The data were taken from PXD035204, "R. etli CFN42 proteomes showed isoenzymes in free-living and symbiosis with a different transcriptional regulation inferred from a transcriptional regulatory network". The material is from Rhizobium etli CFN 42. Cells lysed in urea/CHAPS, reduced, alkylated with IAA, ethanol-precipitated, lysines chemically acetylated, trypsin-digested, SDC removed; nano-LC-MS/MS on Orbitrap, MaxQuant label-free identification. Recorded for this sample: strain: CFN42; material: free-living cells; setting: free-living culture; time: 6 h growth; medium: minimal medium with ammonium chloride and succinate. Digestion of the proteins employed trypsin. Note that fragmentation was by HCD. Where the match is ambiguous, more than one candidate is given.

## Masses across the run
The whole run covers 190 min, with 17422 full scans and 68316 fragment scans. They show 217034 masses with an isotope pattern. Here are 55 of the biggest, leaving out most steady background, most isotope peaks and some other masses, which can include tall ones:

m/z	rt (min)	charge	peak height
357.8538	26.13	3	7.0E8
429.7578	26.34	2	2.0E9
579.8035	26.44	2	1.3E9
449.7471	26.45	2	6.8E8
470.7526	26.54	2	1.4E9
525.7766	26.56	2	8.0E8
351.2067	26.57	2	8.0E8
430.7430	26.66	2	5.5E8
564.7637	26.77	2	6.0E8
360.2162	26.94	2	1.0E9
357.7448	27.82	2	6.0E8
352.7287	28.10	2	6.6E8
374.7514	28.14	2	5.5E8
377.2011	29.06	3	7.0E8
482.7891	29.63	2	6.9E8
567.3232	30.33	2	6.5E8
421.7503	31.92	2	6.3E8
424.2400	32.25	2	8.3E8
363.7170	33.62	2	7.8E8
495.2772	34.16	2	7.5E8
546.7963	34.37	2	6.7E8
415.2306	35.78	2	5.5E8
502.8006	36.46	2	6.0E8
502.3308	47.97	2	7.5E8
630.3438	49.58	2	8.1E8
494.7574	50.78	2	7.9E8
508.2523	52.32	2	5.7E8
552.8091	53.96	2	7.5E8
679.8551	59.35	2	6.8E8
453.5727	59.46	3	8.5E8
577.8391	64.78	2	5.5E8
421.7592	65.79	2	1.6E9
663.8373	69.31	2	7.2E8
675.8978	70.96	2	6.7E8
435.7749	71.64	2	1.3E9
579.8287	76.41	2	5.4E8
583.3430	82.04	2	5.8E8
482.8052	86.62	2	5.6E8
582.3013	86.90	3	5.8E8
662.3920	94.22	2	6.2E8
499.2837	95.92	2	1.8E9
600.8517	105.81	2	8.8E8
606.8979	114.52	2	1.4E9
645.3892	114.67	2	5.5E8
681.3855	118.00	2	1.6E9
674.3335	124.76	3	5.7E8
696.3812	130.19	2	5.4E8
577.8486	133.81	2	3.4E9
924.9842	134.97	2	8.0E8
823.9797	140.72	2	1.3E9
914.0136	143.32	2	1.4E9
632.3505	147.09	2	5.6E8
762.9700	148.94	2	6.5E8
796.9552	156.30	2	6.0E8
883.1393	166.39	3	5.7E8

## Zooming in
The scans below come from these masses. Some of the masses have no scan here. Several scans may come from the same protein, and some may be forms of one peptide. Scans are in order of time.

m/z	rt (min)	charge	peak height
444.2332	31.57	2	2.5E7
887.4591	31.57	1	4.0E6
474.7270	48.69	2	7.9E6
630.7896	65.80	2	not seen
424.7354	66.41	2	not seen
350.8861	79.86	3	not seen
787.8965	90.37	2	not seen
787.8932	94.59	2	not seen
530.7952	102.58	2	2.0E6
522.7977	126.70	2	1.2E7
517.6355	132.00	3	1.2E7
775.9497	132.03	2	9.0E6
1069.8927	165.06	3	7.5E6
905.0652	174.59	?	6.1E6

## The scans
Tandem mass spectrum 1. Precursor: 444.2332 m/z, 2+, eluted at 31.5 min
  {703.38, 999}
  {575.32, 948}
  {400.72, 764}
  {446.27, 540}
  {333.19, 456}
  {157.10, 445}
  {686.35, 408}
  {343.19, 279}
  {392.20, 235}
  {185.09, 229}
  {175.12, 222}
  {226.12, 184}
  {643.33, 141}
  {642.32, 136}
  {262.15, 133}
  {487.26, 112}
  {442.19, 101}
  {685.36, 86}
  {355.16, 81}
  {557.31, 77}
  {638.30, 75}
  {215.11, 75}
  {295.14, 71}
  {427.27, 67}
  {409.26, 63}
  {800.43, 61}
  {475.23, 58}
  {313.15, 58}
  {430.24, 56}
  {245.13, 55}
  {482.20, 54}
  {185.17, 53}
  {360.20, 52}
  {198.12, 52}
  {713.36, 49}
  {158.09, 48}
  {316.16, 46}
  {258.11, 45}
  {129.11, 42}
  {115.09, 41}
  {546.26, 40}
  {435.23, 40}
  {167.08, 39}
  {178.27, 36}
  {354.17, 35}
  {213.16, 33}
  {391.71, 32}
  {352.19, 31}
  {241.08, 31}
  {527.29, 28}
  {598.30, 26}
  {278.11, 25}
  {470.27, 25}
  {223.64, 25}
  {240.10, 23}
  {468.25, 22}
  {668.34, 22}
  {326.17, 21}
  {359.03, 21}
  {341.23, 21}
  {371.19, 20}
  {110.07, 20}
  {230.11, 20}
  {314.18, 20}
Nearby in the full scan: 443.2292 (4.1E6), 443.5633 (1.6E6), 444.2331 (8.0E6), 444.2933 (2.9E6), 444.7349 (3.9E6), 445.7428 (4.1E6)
What each peak is: 175.12 is y1 +R, 262.15 is y2 +S, 333.19 is y3 +A, 446.27 is y4 +I, 223.64 is y4++, 575.32 is y5 +E, 703.38 is y6 +Q, 352.19 is y6++, 800.43 is y7 +P, 400.72 is y7++, 185.09 is b2 +SP, 313.15 is b3 +Q, 442.19 is b4 +E, 158.09 is y1-NH3, 245.13 is y2-NH3, 316.16 is y3-NH3, 557.31 is y5-H2O, 685.36 is y6-H2O, 686.35 is y6-NH3, 343.19 is y6-H2O++, 391.71 is y7-H2O++, 392.20 is y7-NH3++, 167.08 is b2-H2O, 295.14 is b3-H2O, 157.10 is a2, 435.23 is p-H2O++, 198.12 is internal PQ-CO, 226.12 is internal PQ, 230.11 is internal QE-CO, 240.10 is internal QE-H2O, 258.11 is internal QE, 355.16 is internal PQE, 371.19 is internal QEI, 468.25 is internal PQEI
Sequence: SPQEIASR (almost certain)

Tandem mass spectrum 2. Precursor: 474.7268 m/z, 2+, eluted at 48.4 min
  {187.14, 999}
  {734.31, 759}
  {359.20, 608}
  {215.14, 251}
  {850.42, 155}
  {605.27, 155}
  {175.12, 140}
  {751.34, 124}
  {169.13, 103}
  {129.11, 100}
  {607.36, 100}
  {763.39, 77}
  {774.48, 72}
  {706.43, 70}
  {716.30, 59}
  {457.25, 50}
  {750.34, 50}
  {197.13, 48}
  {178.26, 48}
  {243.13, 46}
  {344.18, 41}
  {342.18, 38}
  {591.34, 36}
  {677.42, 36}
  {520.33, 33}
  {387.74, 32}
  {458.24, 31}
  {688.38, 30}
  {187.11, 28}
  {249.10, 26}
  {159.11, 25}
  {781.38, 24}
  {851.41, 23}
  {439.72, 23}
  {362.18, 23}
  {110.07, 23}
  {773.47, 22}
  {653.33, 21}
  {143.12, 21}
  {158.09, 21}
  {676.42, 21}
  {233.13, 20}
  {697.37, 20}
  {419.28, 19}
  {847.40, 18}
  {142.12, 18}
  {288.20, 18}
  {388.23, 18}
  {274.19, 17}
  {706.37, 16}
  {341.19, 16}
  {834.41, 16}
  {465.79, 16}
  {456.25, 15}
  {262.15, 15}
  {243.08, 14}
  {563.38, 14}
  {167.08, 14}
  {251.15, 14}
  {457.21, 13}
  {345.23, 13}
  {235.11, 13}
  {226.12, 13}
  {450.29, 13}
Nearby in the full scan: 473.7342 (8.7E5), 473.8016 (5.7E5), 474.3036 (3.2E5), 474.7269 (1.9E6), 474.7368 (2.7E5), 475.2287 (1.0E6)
What each peak is: 175.12 is y1 +R, 262.15 is y2 +S, 359.20 is y3 +P, 605.27 is y5 +MD, 734.31 is y6 +E, 847.40 is y7 +I, 215.14 is b2 +TI, 344.18 is b3 +E, 158.09 is y1-NH3, 341.19 is y3-H2O, 342.18 is y3-NH3, 716.30 is y6-H2O, 197.13 is b2-H2O, 187.14 is a2, 243.13 is internal IE
Sequence: TIEMDPSR (almost certain)

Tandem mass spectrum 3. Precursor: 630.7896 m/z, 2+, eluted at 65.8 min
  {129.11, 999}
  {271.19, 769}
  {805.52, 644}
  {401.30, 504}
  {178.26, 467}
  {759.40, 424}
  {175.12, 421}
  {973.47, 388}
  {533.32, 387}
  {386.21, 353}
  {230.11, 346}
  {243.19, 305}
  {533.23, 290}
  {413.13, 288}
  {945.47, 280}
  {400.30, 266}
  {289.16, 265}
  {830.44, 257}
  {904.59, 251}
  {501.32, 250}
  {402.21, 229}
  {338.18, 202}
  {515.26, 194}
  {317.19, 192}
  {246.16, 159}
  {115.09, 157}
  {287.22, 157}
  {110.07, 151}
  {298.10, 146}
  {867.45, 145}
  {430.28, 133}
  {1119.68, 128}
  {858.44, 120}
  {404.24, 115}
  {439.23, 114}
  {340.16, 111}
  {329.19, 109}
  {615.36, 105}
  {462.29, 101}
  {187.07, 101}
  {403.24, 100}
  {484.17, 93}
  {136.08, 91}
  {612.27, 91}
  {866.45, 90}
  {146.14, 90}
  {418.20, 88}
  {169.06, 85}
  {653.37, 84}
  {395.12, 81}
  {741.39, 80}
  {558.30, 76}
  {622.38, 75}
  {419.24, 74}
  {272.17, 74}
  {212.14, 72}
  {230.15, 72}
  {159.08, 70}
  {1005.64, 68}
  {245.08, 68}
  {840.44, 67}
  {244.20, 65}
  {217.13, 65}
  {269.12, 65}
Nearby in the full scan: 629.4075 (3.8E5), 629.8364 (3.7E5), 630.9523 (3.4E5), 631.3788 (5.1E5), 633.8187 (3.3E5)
What each peak is: 175.12 is y1 +R, 246.16 is y2 +A, 317.19 is y3 +A, 430.28 is y4 +L, 501.32 is y5 +A, 759.40 is y7 +EE, 830.44 is y8 +A, 945.47 is y9 +D, 187.07 is b2 +EG, 741.39 is y7-H2O, 169.06 is b2-H2O, 298.10 is b3-H2O, 413.13 is b4-H2O, 484.17 is b5-H2O, 159.08 is a2
Sequence: EGEDAEEALAAR (almost certain)

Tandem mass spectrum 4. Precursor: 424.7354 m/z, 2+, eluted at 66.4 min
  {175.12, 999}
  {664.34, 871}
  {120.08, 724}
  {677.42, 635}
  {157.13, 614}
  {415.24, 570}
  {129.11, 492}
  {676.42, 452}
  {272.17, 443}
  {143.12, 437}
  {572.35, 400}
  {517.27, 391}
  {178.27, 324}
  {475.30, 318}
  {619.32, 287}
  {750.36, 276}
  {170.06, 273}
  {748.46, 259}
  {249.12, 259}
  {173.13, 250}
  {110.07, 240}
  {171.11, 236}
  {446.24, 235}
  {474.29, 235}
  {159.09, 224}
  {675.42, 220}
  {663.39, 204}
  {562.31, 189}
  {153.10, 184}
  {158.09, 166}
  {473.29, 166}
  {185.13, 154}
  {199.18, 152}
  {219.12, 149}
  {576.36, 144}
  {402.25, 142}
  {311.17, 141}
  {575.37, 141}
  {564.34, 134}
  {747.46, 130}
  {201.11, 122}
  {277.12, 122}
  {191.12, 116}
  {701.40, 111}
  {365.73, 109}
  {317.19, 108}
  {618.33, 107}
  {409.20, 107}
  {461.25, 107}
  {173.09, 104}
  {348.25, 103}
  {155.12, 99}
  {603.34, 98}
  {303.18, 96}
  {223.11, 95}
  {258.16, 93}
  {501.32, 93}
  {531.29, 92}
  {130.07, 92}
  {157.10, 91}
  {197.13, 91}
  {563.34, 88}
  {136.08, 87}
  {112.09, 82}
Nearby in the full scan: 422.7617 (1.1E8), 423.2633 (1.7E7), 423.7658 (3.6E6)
What each peak is: 175.12 is y1 +R, 402.25 is y3 +LN, 501.32 is y4 +V, 572.35 is y5 +A, 701.40 is y6 +E, 277.12 is b2 +FE, 158.09 is y1-NH3, 249.12 is a2, 112.09 is R-NH3 immonium, 120.08 is F immonium
Sequence: FEAVLNR (highly likely)

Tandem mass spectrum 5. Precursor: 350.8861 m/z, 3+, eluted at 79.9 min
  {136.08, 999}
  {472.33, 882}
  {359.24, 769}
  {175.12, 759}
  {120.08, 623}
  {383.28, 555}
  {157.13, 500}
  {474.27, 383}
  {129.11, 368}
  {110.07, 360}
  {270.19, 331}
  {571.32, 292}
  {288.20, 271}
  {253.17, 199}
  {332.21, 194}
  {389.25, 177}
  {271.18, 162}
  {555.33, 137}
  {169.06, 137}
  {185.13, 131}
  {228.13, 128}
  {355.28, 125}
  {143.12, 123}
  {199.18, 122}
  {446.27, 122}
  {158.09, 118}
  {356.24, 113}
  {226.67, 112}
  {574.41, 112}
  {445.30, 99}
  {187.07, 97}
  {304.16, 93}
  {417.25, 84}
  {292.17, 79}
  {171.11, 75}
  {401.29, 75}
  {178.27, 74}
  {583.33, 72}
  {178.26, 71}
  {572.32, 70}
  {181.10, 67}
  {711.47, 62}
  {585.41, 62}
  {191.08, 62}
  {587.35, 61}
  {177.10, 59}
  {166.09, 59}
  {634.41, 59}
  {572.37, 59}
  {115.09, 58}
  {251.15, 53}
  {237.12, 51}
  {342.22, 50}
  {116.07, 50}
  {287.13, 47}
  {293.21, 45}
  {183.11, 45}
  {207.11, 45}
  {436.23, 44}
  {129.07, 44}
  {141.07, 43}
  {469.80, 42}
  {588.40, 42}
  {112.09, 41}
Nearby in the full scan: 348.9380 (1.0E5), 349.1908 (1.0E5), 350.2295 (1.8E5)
What each peak is: 175.12 is y1 +R, 304.16 is y2 +E, 417.25 is y3 +L, 474.27 is y4 +G, 571.32 is y5 +P, 270.19 is b2 +LR, 383.28 is b3 +L, 634.41 is b6 +PPG, 158.09 is y1-NH3, 287.13 is y2-NH3, 253.17 is b2-NH3, 355.28 is a3, 112.09 is R-NH3 immonium
Sequence: LRLPPGLER (almost certain)

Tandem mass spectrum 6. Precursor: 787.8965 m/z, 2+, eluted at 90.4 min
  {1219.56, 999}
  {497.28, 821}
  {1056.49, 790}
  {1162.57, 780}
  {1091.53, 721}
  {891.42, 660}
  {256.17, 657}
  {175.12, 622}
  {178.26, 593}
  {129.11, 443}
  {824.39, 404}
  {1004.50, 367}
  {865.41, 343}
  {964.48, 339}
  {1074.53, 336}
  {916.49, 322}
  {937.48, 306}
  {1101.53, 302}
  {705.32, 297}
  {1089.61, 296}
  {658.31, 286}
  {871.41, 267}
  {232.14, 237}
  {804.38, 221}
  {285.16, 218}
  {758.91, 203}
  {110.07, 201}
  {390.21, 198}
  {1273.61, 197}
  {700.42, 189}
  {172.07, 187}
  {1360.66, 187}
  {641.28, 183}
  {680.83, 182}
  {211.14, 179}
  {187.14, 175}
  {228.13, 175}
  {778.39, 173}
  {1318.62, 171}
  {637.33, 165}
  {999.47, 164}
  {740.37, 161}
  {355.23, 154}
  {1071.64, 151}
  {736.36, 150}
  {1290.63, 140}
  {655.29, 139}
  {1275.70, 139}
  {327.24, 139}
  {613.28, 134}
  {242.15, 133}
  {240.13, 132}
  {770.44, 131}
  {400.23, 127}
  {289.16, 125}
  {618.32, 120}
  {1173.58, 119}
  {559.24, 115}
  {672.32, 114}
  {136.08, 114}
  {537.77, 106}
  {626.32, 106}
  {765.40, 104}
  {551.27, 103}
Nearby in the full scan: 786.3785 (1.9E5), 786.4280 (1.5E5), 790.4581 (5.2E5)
What each peak is: 175.12 is y1 +R, 289.16 is y2 +N, 705.32 is y6, 804.38 is y7 +V, 891.42 is y8 +S, 1004.50 is y9 +L, 1091.53 is y10 +S, 1162.57 is y11 +A, 1290.63 is y12 +Q, 172.07 is b2 +GN, 285.16 is b3 +L, 1273.61 is y12-NH3
Sequence: GNLQASLSVTADENR (almost certain)
Probably mixed in: AALVYGQMNEPPGAR, charge 2, m/z 787.39; its peaks: 256.17 is b3, 355.23 is b4, 400.23 is y4, 497.28 is y5, 626.32 is y6, 740.37 is y7, 871.41 is y8, 999.47 is y9, 1056.49 is y10, 1219.56 is y11, 1318.62 is y12

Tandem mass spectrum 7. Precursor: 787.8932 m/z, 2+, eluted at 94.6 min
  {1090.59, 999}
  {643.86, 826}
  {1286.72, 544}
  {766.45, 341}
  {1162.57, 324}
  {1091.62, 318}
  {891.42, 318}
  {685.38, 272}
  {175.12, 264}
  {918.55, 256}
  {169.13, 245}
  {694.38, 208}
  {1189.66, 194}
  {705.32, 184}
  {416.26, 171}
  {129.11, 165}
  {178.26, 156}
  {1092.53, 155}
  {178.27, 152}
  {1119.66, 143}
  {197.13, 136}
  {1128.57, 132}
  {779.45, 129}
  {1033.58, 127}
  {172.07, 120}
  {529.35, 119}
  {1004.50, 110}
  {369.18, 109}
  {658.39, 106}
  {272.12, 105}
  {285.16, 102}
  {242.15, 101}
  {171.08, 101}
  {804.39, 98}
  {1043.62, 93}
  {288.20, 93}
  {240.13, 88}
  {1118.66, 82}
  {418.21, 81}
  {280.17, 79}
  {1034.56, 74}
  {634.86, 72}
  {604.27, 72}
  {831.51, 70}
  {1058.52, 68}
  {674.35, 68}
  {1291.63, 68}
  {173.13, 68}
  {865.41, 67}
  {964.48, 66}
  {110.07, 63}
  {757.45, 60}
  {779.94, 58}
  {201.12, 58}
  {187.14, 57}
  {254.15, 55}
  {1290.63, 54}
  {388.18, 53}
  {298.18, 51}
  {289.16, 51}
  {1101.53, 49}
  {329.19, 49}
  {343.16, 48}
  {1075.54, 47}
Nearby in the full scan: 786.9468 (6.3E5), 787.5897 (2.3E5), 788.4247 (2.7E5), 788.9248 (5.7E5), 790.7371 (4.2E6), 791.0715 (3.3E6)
Same precursor as scan 6, but 4 min later. Recurring here: that scan's y1, y2, y6, y7, y8, y9, y11 and y12.
What each peak is: 175.12 is y1 +R, 289.16 is y2 +N, 418.21 is y3 +E, 604.27 is y5 +AD, 705.32 is y6 +T, 804.39 is y7 +V, 891.42 is y8 +S, 1004.50 is y9 +L, 1162.57 is y11 +AS, 1290.63 is y12 +Q, 172.07 is b2 +GN, 285.16 is b3 +L, 1291.63 is y12 M+1
Sequence: GNLQASLSVTADENR (almost certain)

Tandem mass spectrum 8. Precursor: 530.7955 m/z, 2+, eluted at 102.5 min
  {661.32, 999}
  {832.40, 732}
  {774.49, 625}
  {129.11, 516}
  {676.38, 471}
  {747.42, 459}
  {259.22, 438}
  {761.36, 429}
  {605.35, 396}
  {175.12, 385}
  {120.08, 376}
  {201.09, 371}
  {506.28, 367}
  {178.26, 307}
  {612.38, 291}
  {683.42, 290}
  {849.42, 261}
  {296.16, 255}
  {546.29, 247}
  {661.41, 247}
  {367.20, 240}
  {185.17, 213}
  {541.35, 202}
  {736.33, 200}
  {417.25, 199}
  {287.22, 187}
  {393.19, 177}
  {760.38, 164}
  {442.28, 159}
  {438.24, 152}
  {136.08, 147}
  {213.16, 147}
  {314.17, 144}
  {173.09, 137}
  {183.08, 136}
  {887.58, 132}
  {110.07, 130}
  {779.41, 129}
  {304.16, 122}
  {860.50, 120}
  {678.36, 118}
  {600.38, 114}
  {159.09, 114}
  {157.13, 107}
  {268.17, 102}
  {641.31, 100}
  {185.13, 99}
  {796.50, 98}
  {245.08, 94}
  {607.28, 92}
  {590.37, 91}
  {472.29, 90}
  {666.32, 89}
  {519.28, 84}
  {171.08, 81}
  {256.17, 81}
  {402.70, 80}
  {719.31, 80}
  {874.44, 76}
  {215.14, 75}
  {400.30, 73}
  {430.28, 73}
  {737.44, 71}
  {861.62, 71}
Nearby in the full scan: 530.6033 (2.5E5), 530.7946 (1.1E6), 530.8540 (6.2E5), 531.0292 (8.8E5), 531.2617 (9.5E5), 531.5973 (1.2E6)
What each peak is: 175.12 is y1 +R, 393.19 is y3 +AM[Oxidation], 506.28 is y4 +L, 605.35 is y5 +V, 676.38 is y6 +A, 747.42 is y7 +A, 860.50 is y8 +L, 201.09 is b2 +EA, 314.17 is b3 +L, 442.28 is y4-CH4SO, 541.35 is y5-CH4SO, 612.38 is y6-CH4SO, 683.42 is y7-CH4SO, 796.50 is y8-CH4SO, 183.08 is b2-H2O, 296.16 is b3-H2O, 367.20 is b4-H2O, 438.24 is b5-H2O, 173.09 is a2, 256.17 is internal ALA
Sequence: EALAAVLAM[Oxidation]R (almost certain)

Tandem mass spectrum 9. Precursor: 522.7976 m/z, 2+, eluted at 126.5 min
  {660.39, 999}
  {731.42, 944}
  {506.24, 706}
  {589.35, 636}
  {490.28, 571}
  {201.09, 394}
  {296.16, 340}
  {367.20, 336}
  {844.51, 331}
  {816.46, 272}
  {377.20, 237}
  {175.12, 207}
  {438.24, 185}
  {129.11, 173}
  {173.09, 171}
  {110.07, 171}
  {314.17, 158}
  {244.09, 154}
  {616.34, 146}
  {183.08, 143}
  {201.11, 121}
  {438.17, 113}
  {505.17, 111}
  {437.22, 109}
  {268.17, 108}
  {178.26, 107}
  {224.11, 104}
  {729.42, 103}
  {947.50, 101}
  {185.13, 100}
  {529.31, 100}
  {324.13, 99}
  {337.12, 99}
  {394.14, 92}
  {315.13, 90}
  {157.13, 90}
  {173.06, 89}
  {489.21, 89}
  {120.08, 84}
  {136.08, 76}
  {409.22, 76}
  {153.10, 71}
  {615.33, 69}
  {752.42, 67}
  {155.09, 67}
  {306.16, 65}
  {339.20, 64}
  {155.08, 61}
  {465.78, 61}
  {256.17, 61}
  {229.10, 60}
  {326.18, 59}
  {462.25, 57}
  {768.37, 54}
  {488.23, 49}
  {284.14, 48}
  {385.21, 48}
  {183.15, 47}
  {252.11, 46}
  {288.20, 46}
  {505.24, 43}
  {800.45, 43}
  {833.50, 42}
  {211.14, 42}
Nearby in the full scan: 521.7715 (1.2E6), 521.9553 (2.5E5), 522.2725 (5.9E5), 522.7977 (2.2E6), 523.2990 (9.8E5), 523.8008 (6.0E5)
Against scan 8, this peptide measures about 16.00 Da lighter. The peaks in common include scan 8's b2, b3 and y1. Moved by the same mass: scan 8's y3 to 377.20, y4 to 490.28, y5 to 589.35, y6 to 660.39, y7 to 731.42.
What each peak is: 175.12 is y1 +R, 306.16 is y2 +M, 377.20 is y3 +A, 490.28 is y4 +L, 589.35 is y5 +V, 660.39 is y6 +A, 731.42 is y7 +A, 844.51 is y8 +L, 201.09 is b2 +EA, 314.17 is b3 +L, 385.21 is b4 +A, 183.08 is b2-H2O, 296.16 is b3-H2O, 367.20 is b4-H2O, 438.24 is b5-H2O, 173.09 is a2, 157.13 is internal AL-CO, 185.13 is internal AL, 256.17 is internal ALA
Sequence: EALAAVLAMR (almost certain)

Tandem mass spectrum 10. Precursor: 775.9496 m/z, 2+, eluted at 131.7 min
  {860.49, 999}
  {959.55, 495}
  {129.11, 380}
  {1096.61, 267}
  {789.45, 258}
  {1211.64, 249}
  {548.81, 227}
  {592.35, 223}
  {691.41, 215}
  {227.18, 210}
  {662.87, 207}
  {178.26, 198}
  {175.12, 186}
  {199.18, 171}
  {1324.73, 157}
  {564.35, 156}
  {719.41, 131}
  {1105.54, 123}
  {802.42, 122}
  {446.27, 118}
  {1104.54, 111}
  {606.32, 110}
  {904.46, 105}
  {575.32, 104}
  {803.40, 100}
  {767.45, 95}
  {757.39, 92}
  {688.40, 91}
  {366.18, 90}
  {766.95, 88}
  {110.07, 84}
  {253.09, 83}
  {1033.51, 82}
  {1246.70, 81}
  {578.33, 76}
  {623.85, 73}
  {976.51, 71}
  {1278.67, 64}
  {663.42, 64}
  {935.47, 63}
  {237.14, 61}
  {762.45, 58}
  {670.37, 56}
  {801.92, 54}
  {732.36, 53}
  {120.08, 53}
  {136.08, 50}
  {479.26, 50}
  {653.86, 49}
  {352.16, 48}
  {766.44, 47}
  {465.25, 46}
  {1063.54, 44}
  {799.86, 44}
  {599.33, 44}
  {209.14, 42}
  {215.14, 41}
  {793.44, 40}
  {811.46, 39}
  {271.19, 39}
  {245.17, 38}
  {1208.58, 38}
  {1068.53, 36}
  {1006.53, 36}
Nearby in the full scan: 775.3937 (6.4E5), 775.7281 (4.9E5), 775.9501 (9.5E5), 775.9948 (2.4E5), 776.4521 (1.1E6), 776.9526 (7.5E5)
What each peak is: 175.12 is y1 +R, 446.27 is y4 +GLT, 575.32 is y5 +E, 688.40 is y6 +I, 789.45 is y7 +T, 860.49 is y8 +A, 959.55 is y9 +V, 1096.61 is y10 +H, 548.81 is y10++, 1211.64 is y11 +D, 606.32 is y11++, 1324.73 is y12 +L, 662.87 is y12++, 719.41 is y13++ +L, 227.18 is b2 +IL, 592.35 is b5 +LDH, 691.41 is b6 +V, 762.45 is b7 +A, 653.86 is y12-H2O++, 199.18 is a2, 564.35 is a5, 663.42 is a6, 766.95 is p-H2O++, 209.14 is internal HV-CO, 215.14 is internal TI, 237.14 is internal HV, 253.09 is internal DH, 352.16 is internal DHV, 366.18 is internal LDH, 465.25 is internal LDHV, 479.26 is internal LLDH, 110.07 is H immonium, 767.45 is p-H2O++ M+1
Sequence: ILLDHVATIEGLTR (almost certain)

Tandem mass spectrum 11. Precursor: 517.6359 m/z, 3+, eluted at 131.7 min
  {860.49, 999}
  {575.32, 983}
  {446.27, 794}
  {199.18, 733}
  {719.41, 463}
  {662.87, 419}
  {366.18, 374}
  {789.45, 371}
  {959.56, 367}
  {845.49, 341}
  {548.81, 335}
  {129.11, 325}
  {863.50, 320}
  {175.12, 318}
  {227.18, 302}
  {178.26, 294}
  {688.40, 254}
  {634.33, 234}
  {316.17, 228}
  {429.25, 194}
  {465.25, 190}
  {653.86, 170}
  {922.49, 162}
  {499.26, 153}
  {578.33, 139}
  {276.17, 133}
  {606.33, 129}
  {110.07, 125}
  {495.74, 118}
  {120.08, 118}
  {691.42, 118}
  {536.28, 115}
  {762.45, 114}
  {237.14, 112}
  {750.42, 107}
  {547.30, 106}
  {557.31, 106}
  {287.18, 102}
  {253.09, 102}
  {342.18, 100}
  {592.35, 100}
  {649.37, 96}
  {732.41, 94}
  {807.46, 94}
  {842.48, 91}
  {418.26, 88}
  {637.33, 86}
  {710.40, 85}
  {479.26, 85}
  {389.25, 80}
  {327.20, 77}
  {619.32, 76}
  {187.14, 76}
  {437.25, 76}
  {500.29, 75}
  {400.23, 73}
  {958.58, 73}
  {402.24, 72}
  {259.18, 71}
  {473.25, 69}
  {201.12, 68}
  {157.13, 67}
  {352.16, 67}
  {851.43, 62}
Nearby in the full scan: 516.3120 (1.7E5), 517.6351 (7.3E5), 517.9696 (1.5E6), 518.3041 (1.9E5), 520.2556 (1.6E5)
Same neutral mass as scan 10, in a different charge state and at about the same time. The peaks in common include scan 10's y6, y7, y8, y9, y10++, y11++, y12++ and y13++.
What each peak is: 175.12 is y1 +R, 276.17 is y2 +T, 389.25 is y3 +L, 446.27 is y4 +G, 575.32 is y5 +E, 688.40 is y6 +I, 789.45 is y7 +T, 860.49 is y8 +A, 959.56 is y9 +V, 548.81 is y10++ +H, 606.33 is y11++ +D, 662.87 is y12++ +L, 719.41 is y13++ +L, 227.18 is b2 +IL, 592.35 is b5 +LDH, 691.42 is b6 +V, 762.45 is b7 +A, 863.50 is b8 +T, 429.25 is y4-NH3, 557.31 is y5-H2O, 842.48 is y8-H2O, 653.86 is y12-H2O++, 710.40 is y13-H2O++, 845.49 is b8-H2O, 958.58 is b9-H2O, 199.18 is a2, 237.14 is internal HV, 253.09 is internal DH, 352.16 is internal DHV, 366.18 is internal LDH, 465.25 is internal LDHV, 479.26 is internal LLDH, 110.07 is H immonium
Sequence: ILLDHVATIEGLTR (almost certain)

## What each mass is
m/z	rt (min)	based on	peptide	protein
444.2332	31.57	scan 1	SPQEIASR	Hypothetical conserved protein (Q2KA86)
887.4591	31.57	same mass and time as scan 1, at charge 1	SPQEIASR	Hypothetical conserved protein (Q2KA86)
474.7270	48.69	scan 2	TIEMDPSR	Hypothetical conserved protein (Q2KA86)
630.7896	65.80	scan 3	EGEDAEEALAAR	Hypothetical conserved protein (Q2KA86)
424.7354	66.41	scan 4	FEAVLNR	Hypothetical conserved protein (Q2KA86)
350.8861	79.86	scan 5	LRLPPGLER	Hypothetical conserved protein (Q2KA86)
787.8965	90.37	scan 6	GNLQASLSVTADENR	Hypothetical conserved protein (Q2KA86)
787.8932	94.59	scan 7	GNLQASLSVTADENR	Hypothetical conserved protein (Q2KA86)
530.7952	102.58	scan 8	EALAAVLAM[Oxidation]R	Hypothetical conserved protein (Q2KA86)
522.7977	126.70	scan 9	EALAAVLAMR	Hypothetical conserved protein (Q2KA86)
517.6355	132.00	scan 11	ILLDHVATIEGLTR	Hypothetical conserved protein (Q2KA86)
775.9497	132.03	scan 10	ILLDHVATIEGLTR	Hypothetical conserved protein (Q2KA86)
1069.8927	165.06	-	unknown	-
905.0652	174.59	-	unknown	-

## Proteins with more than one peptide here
- Scans 1, 2, 3, 4, 5, 6, 7, 8, 9, 10 and 11: 8 peptides of Hypothetical conserved protein (RHE_CH01447, Q2KA86). These scans cover residues 37-45, 61-92, 120-131 and 160-189 of its 295 residues.